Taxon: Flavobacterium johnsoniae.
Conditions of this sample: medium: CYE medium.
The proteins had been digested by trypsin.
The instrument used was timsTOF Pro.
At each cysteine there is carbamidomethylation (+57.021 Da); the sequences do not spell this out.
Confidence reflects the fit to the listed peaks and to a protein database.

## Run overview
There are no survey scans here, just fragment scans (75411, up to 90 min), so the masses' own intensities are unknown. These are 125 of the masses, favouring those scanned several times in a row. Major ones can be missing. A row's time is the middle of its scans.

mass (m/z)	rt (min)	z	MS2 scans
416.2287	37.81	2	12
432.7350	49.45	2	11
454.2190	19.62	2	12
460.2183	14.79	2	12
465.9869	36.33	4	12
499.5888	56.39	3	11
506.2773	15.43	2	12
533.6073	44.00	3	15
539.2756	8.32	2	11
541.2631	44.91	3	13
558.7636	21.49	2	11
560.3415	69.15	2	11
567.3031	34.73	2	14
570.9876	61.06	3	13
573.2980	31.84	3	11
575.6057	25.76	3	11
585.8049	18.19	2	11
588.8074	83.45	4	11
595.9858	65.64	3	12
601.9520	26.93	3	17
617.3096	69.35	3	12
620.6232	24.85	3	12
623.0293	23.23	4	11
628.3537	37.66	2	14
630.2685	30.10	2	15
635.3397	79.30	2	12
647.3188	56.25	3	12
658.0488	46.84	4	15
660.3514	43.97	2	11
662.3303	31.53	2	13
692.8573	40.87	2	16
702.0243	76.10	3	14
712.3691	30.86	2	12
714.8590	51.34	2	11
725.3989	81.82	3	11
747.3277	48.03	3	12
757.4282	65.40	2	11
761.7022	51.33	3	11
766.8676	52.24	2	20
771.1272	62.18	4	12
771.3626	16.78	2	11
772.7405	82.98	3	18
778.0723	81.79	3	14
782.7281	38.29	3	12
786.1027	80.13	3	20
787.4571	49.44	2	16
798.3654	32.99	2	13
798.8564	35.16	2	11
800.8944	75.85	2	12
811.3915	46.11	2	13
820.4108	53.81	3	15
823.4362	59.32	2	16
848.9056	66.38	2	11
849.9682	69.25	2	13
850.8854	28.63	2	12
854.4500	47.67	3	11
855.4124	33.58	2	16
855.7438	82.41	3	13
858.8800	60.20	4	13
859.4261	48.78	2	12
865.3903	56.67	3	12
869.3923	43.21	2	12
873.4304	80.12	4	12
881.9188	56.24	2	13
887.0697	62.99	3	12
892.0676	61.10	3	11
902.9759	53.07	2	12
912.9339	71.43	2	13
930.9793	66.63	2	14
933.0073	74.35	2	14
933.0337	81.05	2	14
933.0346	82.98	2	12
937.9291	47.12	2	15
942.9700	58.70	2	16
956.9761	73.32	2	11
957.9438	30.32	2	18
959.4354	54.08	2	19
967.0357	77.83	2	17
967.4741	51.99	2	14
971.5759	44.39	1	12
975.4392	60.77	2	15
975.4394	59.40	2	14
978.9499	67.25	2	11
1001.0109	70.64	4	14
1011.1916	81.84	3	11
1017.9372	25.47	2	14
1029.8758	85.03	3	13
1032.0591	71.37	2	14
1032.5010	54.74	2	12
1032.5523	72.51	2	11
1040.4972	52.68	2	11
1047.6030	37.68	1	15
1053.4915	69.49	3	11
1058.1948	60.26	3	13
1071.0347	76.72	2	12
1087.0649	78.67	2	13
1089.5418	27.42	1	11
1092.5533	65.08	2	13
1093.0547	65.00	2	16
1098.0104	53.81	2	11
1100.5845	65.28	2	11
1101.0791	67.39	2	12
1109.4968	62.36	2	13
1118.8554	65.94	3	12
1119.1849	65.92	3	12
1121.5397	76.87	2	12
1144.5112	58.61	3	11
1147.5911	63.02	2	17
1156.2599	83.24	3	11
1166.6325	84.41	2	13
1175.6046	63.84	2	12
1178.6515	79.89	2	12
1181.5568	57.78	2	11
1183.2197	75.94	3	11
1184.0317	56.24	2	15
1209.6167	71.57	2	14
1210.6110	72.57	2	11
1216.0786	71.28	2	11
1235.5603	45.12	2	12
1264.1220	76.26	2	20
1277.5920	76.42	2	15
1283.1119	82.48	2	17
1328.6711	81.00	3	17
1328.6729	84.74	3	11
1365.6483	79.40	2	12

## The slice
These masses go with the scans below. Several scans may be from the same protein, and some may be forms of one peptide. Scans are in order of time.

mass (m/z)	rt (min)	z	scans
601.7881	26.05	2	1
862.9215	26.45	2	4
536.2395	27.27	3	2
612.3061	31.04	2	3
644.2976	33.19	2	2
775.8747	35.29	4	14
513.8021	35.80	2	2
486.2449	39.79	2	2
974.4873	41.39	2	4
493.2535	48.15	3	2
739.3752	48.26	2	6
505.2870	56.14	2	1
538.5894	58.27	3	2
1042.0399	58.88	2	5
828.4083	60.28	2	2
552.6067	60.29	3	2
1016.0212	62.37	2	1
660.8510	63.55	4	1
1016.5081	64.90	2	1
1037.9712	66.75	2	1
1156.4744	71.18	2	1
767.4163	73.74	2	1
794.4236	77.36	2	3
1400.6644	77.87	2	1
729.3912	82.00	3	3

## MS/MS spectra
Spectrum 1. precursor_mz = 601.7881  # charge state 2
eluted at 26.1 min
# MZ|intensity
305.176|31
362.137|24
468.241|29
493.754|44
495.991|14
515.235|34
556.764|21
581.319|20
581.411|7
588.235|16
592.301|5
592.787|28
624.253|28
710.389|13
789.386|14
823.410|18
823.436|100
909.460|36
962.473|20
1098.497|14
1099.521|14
Assignments:
- y4, 468.24
- y5 +I, 581.32
- y7 +NQ, 823.44
- y8++ +Y, 493.75
- b3-H2O, 362.14
- precursor-H2O++, 592.79
Call: DTYNQIYGTK
Assignment confidence: fairly high
Next best: none
From: SusC-like TonB-dependent receptor (Fjoh_2020, A5FIC3)

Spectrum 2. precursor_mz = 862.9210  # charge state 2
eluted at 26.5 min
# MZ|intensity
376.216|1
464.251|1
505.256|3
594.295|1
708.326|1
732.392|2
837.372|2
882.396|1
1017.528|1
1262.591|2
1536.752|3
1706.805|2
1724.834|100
Assignments:
- y4, 376.22
- y5 +E, 505.26
- y7 +QV, 732.39
- y10 +EGV, 1017.53
- y14, 1536.75
- b4, 464.25
- b6 +ED, 708.33
- b7 +E, 837.37
- precursor, 1724.83
Call: TSKFEDEGVQVETGAK
Assignment confidence: fairly high
Next best: none
From: Hypothetical lipoprotein (Fjoh_1435, A5FK08)

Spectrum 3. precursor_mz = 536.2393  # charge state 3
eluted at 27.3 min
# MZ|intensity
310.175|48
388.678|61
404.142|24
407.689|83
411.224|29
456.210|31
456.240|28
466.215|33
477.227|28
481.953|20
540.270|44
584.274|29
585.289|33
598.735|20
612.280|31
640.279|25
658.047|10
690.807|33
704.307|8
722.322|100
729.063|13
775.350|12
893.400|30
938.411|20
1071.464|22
Assignments:
- y2 +YK, 310.18
- y3 +T, 411.22
- y4 +E, 540.27
- y10++, 722.32
- b5, 775.35
- b6 +Y, 938.41
- y6-H2O++, 407.69
- b3-NH3, 466.22
- b9-H2O++, 640.28
- int. YRYE, 612.28
Call: YYRYEYEETYK
Assignment confidence: high
Next best: none
From: Hypothetical lipoprotein (Fjoh_1435, A5FK08)

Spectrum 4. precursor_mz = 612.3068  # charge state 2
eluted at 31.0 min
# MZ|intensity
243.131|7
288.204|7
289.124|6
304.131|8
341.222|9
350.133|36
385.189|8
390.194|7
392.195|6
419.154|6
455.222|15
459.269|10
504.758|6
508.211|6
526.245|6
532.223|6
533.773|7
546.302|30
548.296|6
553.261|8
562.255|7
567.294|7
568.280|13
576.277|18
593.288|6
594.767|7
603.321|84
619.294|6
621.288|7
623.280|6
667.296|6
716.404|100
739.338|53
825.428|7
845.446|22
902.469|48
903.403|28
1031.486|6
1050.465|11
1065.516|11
Assignments:
- y2 +IR, 288.20
- y4 +GN, 459.27
- y5 +S, 546.30
- y6 +G, 603.32
- y7 +L, 716.40
- y8 +E, 845.45
- y9 +G, 902.47
- b5, 508.21
- b6 +L, 621.29
- y11-NH3++, 568.28
- b3-H2O, 304.13
- b11-H2O, 1031.49
- int. YGE, 350.13
Call: ASYGELGSGNIR
Assignment confidence: high
Next best: none
From: SusC-like TonB-dependent receptor (Fjoh_2020, A5FIC3)

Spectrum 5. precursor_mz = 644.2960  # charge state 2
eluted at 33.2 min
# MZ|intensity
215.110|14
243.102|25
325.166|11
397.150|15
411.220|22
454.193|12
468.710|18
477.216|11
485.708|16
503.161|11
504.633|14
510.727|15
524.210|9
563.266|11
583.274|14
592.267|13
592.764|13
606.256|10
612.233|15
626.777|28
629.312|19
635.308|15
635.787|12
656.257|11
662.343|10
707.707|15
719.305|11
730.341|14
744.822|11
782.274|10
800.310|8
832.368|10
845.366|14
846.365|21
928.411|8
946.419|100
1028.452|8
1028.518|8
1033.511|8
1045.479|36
Assignments:
- y3 +TYK, 411.22
- y5 +DG, 583.27
- y6 +F, 730.34
- y7 +D, 845.37
- y8 +T, 946.42
- y9 +V, 1045.48
- y8-H2O, 928.41
- y9-NH3, 1028.45
- a3, 215.11
- precursor-NH3++, 635.79
Call: NGAVTDFDGTYK
Assignment confidence: high
Next best: none
From: SusC-like TonB-dependent receptor (Fjoh_2020, A5FIC3)

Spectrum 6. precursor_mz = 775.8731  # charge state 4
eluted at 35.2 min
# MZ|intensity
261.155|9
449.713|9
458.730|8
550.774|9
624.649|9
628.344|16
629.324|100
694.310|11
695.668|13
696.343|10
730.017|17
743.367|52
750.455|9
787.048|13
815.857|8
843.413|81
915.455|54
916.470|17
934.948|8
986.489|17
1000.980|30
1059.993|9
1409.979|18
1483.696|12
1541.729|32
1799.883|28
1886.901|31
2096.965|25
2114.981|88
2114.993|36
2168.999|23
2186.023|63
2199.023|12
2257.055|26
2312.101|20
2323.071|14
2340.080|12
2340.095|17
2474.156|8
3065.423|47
Assignments:
- y8, 915.46
- y11++ +QTL, 629.32
- b14, 1483.70
- b21, 2186.02
- y8-NH3++, 449.71
- b21-NH3, 2169.00
Call: NGAVTDFDGTYKITTGSDQTLVFSSQGYK
Assignment confidence: low
Next best: none
From: SusC-like TonB-dependent receptor (Fjoh_2020, A5FIC3), if the peptide is right
Apparently also in the isolation window: TTAQIHTNYRDGLDVNSNNAATNPNGVNK [z=4] - y2 261.16, y6 628.34, b17 1886.90, b19 2114.98, b21 2257.06

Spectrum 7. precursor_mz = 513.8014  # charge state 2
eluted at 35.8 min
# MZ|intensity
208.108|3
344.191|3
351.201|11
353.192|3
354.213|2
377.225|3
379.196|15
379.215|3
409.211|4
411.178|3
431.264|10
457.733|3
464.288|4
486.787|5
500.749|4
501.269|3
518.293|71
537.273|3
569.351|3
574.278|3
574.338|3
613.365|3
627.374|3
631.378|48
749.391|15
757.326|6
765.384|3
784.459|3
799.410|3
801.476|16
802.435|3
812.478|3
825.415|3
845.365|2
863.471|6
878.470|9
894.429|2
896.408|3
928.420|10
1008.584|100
Assignments:
- y4, 431.26
- y5 +S, 518.29
- y6 +I, 631.38
- y8 +GL, 801.48
- y5-NH3, 501.27
- y6-H2O, 613.37
- y8-NH3, 784.46
- b2-H2O, 208.11
- b4-NH3, 379.20
- b8-H2O, 749.39
- b9-NH3, 863.47
Call: QPGLISGNIK
Assignment confidence: fairly high
Next best: none
From: Hypothetical lipoprotein (Fjoh_1435, A5FK08)

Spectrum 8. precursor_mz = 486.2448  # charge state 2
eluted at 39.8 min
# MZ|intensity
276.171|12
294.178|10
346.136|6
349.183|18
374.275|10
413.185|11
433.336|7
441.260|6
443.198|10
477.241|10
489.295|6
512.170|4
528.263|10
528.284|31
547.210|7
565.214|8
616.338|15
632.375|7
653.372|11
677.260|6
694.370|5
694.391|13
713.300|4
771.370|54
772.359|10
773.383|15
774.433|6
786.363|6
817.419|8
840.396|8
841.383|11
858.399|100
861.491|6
Assignments:
- y2 +FK, 294.18
- y4 +SF, 528.28
- y6 +NE, 771.37
- y7 +S, 858.40
- y2-H2O, 276.17
- y7-H2O, 840.40
- y7-NH3, 841.38
- precursor-H2O++, 477.24
Call: ISNESFFK
Assignment confidence: high
Next best: none
From: SusC-like TonB-dependent receptor (Fjoh_2020, A5FIC3)

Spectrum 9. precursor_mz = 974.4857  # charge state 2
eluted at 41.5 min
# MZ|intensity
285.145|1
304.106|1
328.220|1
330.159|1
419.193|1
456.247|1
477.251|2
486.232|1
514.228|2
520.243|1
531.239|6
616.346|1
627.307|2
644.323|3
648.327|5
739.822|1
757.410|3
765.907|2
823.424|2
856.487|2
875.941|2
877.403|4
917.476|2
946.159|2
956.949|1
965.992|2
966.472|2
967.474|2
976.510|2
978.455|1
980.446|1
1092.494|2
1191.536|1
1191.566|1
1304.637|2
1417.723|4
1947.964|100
Assignments:
- y3 +EDR, 419.19
- y4 +T, 520.24
- y5 +K, 648.33
- y7 +ND, 877.40
- y8 +T, 978.46
- y9 +N, 1092.49
- y10 +V, 1191.57
- y11 +L, 1304.64
- y12 +I, 1417.72
- y13++ +I, 765.91
- y14++ +D, 823.42
- y16++ +ST, 917.48
- b5, 531.24
- b6 +I, 644.32
- b7 +L, 757.41
- b8 +V, 856.49
- b6-NH3, 627.31
- precursor, 1947.96
Call: NSTDIILVNTNDKTEDR
Assignment confidence: high
Next best: none
From: Hypothetical lipoprotein (Fjoh_1435, A5FK08)

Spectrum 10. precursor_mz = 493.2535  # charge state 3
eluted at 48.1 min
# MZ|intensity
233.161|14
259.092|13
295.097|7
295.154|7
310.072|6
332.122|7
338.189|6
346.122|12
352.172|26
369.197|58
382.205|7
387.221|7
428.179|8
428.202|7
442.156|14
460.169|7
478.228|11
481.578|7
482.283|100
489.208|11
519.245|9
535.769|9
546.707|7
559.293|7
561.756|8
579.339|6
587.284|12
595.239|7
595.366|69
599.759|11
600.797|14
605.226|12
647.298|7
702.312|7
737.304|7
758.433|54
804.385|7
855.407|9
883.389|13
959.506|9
Assignments:
- y3 +GHR, 369.20
- y4 +I, 482.28
- y5 +I, 595.37
- y6 +Y, 758.43
- y8 +SN, 959.51
- b4, 519.25
- b7 +SNY, 883.39
- y2-NH3, 295.15
- y3-NH3, 352.17
- y9-H2O++, 535.77
- b6-H2O, 702.31
- a2, 233.16
- int. EE, 259.09
- int. EES, 346.12
- int. EESN, 460.17
- int. SNYI, 478.23
Call: FIEESNYIIGHR
Assignment confidence: fairly high
Next best: none
From: Hypothetical lipoprotein (Fjoh_1435, A5FK08)

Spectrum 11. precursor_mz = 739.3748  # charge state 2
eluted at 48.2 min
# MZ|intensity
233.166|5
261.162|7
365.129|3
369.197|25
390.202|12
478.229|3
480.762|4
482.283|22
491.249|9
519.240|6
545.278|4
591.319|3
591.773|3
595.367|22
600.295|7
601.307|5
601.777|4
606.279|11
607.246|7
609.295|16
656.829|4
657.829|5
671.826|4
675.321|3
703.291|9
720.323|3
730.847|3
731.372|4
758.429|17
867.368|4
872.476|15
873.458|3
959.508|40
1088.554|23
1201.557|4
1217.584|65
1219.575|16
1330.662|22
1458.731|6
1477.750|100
Same neutral mass as scan 10, in a different charge state and at about the same time. Recurring here: that scan's b4, y3, y4, y5, y6 and y8.
Assignments:
- y3 +GHR, 369.20
- y4 +I, 482.28
- y5 +I, 595.37
- y6 +Y, 758.43
- y7 +N, 872.48
- y8 +S, 959.51
- y9 +E, 1088.55
- y10 +E, 1217.58
- y10++, 609.30
- y11 +I, 1330.66
- b2 +FI, 261.16
- b3 +E, 390.20
- b4 +E, 519.24
- b5 +S, 606.28
- b6 +N, 720.32
- y10-H2O++, 600.30
- y11-H2O++, 656.83
- b6-NH3, 703.29
- a2, 233.17
- a4, 491.25
- precursor, 1477.75
- int. SNYI, 478.23
Call: FIEESNYIIGHR
Assignment confidence: high
Next best: none
From: Hypothetical lipoprotein (Fjoh_1435, A5FK08)

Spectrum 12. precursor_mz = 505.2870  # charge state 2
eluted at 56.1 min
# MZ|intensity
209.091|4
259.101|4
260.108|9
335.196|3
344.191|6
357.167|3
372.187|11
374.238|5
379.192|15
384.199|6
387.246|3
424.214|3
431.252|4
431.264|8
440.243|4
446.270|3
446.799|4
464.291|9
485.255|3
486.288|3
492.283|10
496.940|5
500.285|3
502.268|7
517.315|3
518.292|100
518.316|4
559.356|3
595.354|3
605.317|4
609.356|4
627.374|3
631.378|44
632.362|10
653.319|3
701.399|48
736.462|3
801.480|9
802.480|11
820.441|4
Relative to scan 7, the neutral mass is about 17.03 Da lighter. Recurring here: scan 7's y4, y5, y6 and y8.
Assignments:
- y3 +NIK, 374.24
- y4 +G, 431.26
- y5 +S, 518.29
- y6 +I, 631.38
- y8 +GL, 801.48
- b2 +[Gln->pyro-Glu]-QP, 209.09
- b4 +GL, 379.19
- b5 +I, 492.28
- y5-H2O, 500.29
- int. SGN, 259.10
- int. ISGN, 372.19
Call: [Gln->pyro-Glu]-QPGLISGNIK
Assignment confidence: high
Next best: none
From: Hypothetical lipoprotein (Fjoh_1435, A5FK08)

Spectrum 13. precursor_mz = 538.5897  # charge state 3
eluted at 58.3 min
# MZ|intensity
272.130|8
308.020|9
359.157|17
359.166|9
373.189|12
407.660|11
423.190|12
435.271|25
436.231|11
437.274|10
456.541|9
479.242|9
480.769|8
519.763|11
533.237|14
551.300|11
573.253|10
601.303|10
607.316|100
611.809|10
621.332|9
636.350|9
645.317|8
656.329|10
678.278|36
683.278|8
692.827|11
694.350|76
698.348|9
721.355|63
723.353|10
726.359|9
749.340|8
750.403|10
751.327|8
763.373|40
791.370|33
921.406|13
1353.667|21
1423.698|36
Assignments:
- y3 +FIR, 435.27
- y5 +GD, 607.32
- y6 +S, 694.35
- y12++, 721.36
- b6, 678.28
- b7 +L, 791.37
- y10-NH3++, 611.81
- y12-H2O, 1423.70
- a7, 763.37
- int. SDR, 359.17
Call: GDSDRFLESGDFIR
Assignment confidence: fairly high
Next best: none
From: SusC-like TonB-dependent receptor (Fjoh_2020, A5FIC3)

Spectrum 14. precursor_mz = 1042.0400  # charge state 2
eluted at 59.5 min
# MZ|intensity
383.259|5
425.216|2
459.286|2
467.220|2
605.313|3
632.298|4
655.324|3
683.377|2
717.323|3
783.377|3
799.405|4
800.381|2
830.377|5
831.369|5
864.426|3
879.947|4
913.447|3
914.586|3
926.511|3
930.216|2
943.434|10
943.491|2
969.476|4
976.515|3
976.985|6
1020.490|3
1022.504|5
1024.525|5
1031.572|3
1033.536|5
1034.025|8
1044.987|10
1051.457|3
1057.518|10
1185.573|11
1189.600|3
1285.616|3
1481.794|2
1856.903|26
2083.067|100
Assignments:
- y6, 717.32
- y7 +N, 831.37
- y9 +LI, 1057.52
- y11 +VE, 1285.62
- y14++ +PQS, 799.41
- y17 +TTG, 1856.90
- b14, 1481.79
- y18-H2O++, 976.52
- y18-NH3++, 976.99
- precursor-NH3++, 1033.54
- precursor, 2083.07
Call: IITTGPQSVELINN[Deamidated]DPNTR
Assignment confidence: medium
Next best: IITTGPQSVELINNDPN[Deamidated]TR - very low
Same sequence; the site is what is uncertain.
From: Hypothetical lipoprotein (Fjoh_1435, A5FK08), if the peptide is right

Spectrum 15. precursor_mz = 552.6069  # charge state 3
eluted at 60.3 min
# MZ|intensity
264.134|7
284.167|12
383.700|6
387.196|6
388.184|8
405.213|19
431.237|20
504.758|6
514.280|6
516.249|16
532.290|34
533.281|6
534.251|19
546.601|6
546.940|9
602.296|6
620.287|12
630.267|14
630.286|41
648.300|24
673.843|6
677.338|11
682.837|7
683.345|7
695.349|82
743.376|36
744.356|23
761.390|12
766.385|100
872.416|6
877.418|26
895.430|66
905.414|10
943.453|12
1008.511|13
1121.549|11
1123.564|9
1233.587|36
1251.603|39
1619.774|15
Assignments:
- y2 +HK, 284.17
- y3 +F, 431.24
- y4 +T, 532.29
- y5 +Y, 695.35
- y6 +A, 766.39
- y6++, 383.70
- y7 +E, 895.43
- y8 +L, 1008.51
- y8++, 504.76
- y10 +EN, 1251.60
- y11++ +I, 682.84
- b3 +QYI, 405.21
- b4 +E, 534.25
- b5 +N, 648.30
- b6 +L, 761.39
- y4-H2O, 514.28
- y5-H2O, 677.34
- y7-H2O, 877.42
- y10-H2O, 1233.59
- y11-H2O++, 673.84
- b3-H2O, 387.20
- b3-NH3, 388.18
- b4-H2O, 516.25
- b5-H2O, 630.29
- b6-H2O, 743.38
- b6-NH3, 744.36
- b7-H2O, 872.42
- b8-H2O, 943.45
- a2, 264.13
- precursor-H2O+++, 546.60
- precursor-NH3+++, 546.94
- y11++ M+1, 683.35
Call: QYIENLEAYTFHK
Assignment confidence: high
Next best: none
From: Hypothetical lipoprotein (Fjoh_1435, A5FK08)

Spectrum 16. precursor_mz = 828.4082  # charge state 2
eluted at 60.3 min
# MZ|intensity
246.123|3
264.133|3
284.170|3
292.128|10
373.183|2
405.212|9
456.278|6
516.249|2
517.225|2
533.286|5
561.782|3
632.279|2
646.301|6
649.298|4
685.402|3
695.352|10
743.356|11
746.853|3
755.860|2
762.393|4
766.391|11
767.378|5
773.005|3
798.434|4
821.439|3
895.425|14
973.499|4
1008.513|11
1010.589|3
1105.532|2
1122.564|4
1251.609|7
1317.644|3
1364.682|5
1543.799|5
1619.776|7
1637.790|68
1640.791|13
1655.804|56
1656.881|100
Same neutral mass as scan 15, at another charge and at about the same time. Recurring here: scan 15's b3, y2, y5, y6, y7, y8 and y10.
Assignments:
- y2 +HK, 284.17
- y5 +YTF, 695.35
- y6 +A, 766.39
- y7 +E, 895.43
- y8 +L, 1008.51
- y9 +N, 1122.56
- y9++, 561.78
- y10 +E, 1251.61
- y11 +I, 1364.68
- b2 +QY, 292.13
- b3 +I, 405.21
- y9-NH3, 1105.53
- y12-NH3++, 755.86
- b4-H2O, 516.25
- b4-NH3, 517.23
- a2, 264.13
- precursor, 1655.80
Call: QYIENLEAYTFHK
Assignment confidence: high
Next best: none
From: Hypothetical lipoprotein (Fjoh_1435, A5FK08)
Apparently also in the isolation window: LKVDEVNLVSSYYK [z=2] - b4 456.28, b7 798.43, y8 973.50, b9 1010.59, y13 1543.80

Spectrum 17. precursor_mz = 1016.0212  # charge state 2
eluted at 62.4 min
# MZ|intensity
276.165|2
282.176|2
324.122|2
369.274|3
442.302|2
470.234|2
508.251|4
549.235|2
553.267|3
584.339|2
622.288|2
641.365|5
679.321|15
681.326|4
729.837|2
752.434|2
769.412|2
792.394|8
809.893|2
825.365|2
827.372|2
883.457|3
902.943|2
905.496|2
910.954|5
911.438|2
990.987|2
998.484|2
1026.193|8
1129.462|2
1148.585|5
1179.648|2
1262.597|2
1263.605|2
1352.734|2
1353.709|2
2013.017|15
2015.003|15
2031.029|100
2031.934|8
Assignments:
- y2 +TR, 276.17
- y4 +TM, 508.25
- y5 +N, 622.29
- y6 +G, 679.32
- y7 +I, 792.39
- y8 +I, 905.50
- y10 +EN, 1148.59
- y11 +N, 1262.60
- y15++, 809.89
- b6, 584.34
- b7 +G, 641.37
- b8 +Q, 769.41
- b9 +N, 883.46
- b13, 1352.73
- b3-H2O, 282.18
- precursor, 2031.03
- y11 M+1, 1263.61
Call: LVSLGNGQNENIIGNTMTR
Assignment confidence: high
Next best: none
From: SusC-like TonB-dependent receptor (Fjoh_2020, A5FIC3)

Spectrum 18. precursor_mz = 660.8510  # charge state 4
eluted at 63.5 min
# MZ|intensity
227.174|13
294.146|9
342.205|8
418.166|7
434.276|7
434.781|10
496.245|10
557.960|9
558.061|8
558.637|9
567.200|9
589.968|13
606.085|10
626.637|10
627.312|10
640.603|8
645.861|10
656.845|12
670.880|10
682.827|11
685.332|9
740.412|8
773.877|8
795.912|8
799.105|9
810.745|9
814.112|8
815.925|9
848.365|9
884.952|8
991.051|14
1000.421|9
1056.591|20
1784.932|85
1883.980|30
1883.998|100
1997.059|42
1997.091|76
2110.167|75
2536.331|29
Compared with scan 9, the neutral mass is about 692.42 Da heavier. Moved by the same mass: that scan's y9 to 1784.93 (y15 here), y10 to 1884.00 (y16 here), y11 to 1997.09 (y17 here), y12 to 2110.17 (y18 here).
Assignments:
- y7++, 434.28
- y11++, 670.88
- y15, 1784.93
- y16 +V, 1884.00
- y17 +L, 1997.09
- y18 +I, 2110.17
- int. II, 227.17
- int. DII, 342.21
Call: NSTDIILVNTNDKTEDRVNLPIR
Assignment confidence: fairly high
Next best: none
From: Hypothetical lipoprotein (Fjoh_1435, A5FK08)

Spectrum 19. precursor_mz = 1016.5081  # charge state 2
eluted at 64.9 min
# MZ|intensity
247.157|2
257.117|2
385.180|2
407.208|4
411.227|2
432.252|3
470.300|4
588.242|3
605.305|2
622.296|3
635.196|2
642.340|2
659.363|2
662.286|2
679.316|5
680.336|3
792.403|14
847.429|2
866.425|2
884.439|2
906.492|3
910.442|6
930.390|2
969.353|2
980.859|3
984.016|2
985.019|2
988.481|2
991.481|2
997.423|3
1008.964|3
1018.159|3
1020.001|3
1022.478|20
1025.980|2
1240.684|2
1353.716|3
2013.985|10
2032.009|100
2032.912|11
Against scan 17, the neutral mass is about 0.97 Da heavier. The peaks in common include scan 17's y5, y6 and y7. Moved by the same mass: scan 17's b7 to 642.34, b9 to 884.44, b13 to 1353.72.
Assignments:
- y3 +MTR, 407.21
- y5 +NT, 622.30
- y6 +G, 679.32
- y7 +I, 792.40
- y17++, 910.44
- b5, 470.30
- b7 +N[Deamidated]G, 642.34
- b9 +QN, 884.44
- b13, 1353.72
- y6-NH3, 662.29
- b9-H2O, 866.43
- precursor, 2032.01
Call: LVSLGN[Deamidated]GQNENIIGNTMTR
Assignment confidence: medium
Next best: LVSLGNGQN[Deamidated]ENIIGNTMTR - very low
Same sequence; the site is what is uncertain.
From: SusC-like TonB-dependent receptor (Fjoh_2020, A5FIC3)

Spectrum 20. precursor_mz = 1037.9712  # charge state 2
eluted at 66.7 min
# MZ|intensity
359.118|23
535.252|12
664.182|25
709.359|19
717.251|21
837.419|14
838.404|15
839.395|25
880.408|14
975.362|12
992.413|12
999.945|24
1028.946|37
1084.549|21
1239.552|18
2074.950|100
Assignments:
- y7, 837.42
- b3 +DDQ, 359.12
- b8, 992.41
- b8-NH3, 975.36
- precursor-H2O++, 1028.95
Call: DDQNNEYLFVENNGIYK
Assignment confidence: low
Next best: none
From: Hypothetical lipoprotein (Fjoh_1435, A5FK08), if the peptide is right

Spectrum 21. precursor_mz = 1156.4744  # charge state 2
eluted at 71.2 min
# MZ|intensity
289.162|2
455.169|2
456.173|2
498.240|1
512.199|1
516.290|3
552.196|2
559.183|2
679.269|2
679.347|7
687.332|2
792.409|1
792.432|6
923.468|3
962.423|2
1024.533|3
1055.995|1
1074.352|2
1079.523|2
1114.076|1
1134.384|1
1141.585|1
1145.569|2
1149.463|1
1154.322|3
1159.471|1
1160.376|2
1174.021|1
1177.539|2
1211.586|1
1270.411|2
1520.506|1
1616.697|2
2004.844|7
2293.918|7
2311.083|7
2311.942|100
Assignments:
- y2 +NR, 289.16
- y4 +NI, 516.29
- y5 +Y, 679.35
- y6 +I, 792.43
- y7 +M, 923.47
- y8 +T, 1024.53
- y17, 2004.84
- b3 +FCF, 455.17
- b4 +G, 512.20
- b13, 1520.51
- b11-H2O, 1270.41
- precursor, 2311.94
Call: FCFGGEDCEGETMIYNINR
Assignment confidence: high
Next best: none
From: Hypothetical lipoprotein (Fjoh_1435, A5FK08)

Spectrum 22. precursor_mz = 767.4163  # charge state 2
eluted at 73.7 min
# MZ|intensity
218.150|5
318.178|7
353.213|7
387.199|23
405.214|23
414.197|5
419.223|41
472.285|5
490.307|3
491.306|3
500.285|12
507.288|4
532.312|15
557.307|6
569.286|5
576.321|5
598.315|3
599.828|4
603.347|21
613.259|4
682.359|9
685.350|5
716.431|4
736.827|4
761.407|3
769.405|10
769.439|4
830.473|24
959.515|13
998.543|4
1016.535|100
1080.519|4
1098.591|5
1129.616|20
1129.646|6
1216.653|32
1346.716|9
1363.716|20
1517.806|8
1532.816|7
Assignments:
- y2 +AK, 218.15
- y4 +SN, 419.22
- y5 +I, 532.31
- y6 +A, 603.35
- y7 +L, 716.43
- y8 +N, 830.47
- y9 +E, 959.52
- y10 +G, 1016.54
- y11 +I, 1129.62
- y12 +S, 1216.65
- y13 +F, 1363.72
- y13++, 682.36
- b3 +GIF, 318.18
- b4 +S, 405.21
- y12-H2O++, 599.83
- b4-H2O, 387.20
- b5-H2O, 500.29
- b6-H2O, 557.31
- b11-NH3, 1098.59
- int. IGEN, 414.20
Call: GIFSIGENLAISNAK
Assignment confidence: high
Next best: none
From: SusC-like TonB-dependent receptor (Fjoh_2020, A5FIC3)

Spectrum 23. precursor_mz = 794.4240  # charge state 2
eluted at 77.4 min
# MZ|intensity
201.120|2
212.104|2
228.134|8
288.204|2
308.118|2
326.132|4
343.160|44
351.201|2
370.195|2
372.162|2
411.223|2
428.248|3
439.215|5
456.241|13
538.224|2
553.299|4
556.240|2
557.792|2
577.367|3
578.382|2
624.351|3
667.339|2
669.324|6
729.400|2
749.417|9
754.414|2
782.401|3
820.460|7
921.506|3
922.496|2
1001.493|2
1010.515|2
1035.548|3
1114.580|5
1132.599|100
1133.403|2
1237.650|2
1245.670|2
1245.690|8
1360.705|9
Assignments: no assignments
Call: no confident match

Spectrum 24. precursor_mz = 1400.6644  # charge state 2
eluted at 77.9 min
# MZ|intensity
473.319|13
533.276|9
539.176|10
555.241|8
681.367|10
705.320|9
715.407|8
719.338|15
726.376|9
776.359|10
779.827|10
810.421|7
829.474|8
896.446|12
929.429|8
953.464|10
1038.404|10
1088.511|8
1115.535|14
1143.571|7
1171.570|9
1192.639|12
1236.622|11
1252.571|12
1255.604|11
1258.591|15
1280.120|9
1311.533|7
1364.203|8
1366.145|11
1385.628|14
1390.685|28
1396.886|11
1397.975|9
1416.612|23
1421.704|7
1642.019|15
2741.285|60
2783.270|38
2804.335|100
Assignments:
- y23++, 1258.59
- b7, 719.34
- b8 +G, 776.36
- b11 +TNP, 1088.51
- y16-H2O++, 896.45
- y17-H2O++, 953.46
- b6-NH3, 555.24
- b13-NH3, 1255.60
Call: QGVADTFGTNPLALADFSNTTNENFR
Assignment confidence: low
Next best: none
From: SusC-like TonB-dependent receptor (Fjoh_2020, A5FIC3), if the peptide is right

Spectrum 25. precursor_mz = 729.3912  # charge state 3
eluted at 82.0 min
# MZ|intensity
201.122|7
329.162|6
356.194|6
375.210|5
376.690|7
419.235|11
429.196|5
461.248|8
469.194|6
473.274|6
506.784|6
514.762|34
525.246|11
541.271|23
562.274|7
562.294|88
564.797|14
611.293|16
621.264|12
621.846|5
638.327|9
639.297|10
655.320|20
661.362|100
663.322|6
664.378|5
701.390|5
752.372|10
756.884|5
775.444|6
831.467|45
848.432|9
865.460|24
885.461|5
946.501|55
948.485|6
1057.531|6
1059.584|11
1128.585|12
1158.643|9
Assignments:
- y4, 461.25
- y5 +T, 562.29
- y6 +V, 661.36
- y8 +GL, 831.47
- y9 +D, 946.50
- y10 +I, 1059.58
- y11 +V, 1158.64
- b3 +NLQ, 356.19
- b5 +NA, 541.27
- b6 +N, 655.32
- b7 +P, 752.37
- b8 +L, 865.46
- b8-NH3, 848.43
- int. VT, 201.12
- int. PLYV, 473.27
- int. PLYVID, 701.39
Call: NLQNANPLYVIDGLVTTANR
Assignment confidence: high
Next best: none
From: SusC-like TonB-dependent receptor (Fjoh_2020, A5FIC3)

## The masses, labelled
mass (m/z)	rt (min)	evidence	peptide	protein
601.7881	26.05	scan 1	DTYNQIYGTK	SusC-like TonB-dependent receptor (A5FIC3)
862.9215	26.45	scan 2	TSKFEDEGVQVETGAK	Hypothetical lipoprotein (A5FK08)
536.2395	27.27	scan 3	YYRYEYEETYK	Hypothetical lipoprotein (A5FK08)
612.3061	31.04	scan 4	ASYGELGSGNIR	SusC-like TonB-dependent receptor (A5FIC3)
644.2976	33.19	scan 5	NGAVTDFDGTYK	SusC-like TonB-dependent receptor (A5FIC3)
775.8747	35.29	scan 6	NGAVTDFDGTYKITTGSDQTLVFSSQGYK (uncertain)	SusC-like TonB-dependent receptor (A5FIC3), if the peptide is right
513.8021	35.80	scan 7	QPGLISGNIK	Hypothetical lipoprotein (A5FK08)
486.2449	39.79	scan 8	ISNESFFK	SusC-like TonB-dependent receptor (A5FIC3)
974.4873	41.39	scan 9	NSTDIILVNTNDKTEDR	Hypothetical lipoprotein (A5FK08)
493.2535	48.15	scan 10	FIEESNYIIGHR	Hypothetical lipoprotein (A5FK08)
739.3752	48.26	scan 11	FIEESNYIIGHR	Hypothetical lipoprotein (A5FK08)
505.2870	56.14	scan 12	[Gln->pyro-Glu]-QPGLISGNIK	Hypothetical lipoprotein (A5FK08)
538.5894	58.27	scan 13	GDSDRFLESGDFIR	SusC-like TonB-dependent receptor (A5FIC3)
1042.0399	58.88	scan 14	IITTGPQSVELINN[Deamidated]DPNTR (uncertain)	Hypothetical lipoprotein (A5FK08), if the peptide is right
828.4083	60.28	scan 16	QYIENLEAYTFHK	Hypothetical lipoprotein (A5FK08)
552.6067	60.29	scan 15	QYIENLEAYTFHK	Hypothetical lipoprotein (A5FK08)
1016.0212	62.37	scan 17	LVSLGNGQNENIIGNTMTR	SusC-like TonB-dependent receptor (A5FIC3)
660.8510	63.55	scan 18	NSTDIILVNTNDKTEDRVNLPIR	Hypothetical lipoprotein (A5FK08)
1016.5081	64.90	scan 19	LVSLGN[Deamidated]GQNENIIGNTMTR (site uncertain)	SusC-like TonB-dependent receptor (A5FIC3)
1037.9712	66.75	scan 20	DDQNNEYLFVENNGIYK (uncertain)	Hypothetical lipoprotein (A5FK08), if the peptide is right
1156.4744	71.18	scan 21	FCFGGEDCEGETMIYNINR	Hypothetical lipoprotein (A5FK08)
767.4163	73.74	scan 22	GIFSIGENLAISNAK	SusC-like TonB-dependent receptor (A5FIC3)
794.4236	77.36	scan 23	not assigned	-
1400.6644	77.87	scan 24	QGVADTFGTNPLALADFSNTTNENFR (uncertain)	SusC-like TonB-dependent receptor (A5FIC3), if the peptide is right
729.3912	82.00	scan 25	NLQNANPLYVIDGLVTTANR	SusC-like TonB-dependent receptor (A5FIC3)

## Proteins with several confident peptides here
- Scans 1, 4, 5, 8, 13, 17, 19, 22 and 25: 8 peptides of SusC-like TonB-dependent receptor (Fjoh_2020, A5FIC3). These scans cover residues 58-69, 177-196, 347-361, 509-518, 598-605, 616-627, 755-773 and 915-928 of its 1005 residues. Scans 6 and 24 may belong here too.
- Scans 2, 3, 7, 9, 10, 11, 12, 15, 16, 18 and 21: 8 peptides of Hypothetical lipoprotein (Fjoh_1435, A5FK08). These scans cover residues 57-72, 163-173, 209-243, 250-262, 278-287 and 336-354 of its 391 residues. Scans 14 and 20 may belong here too.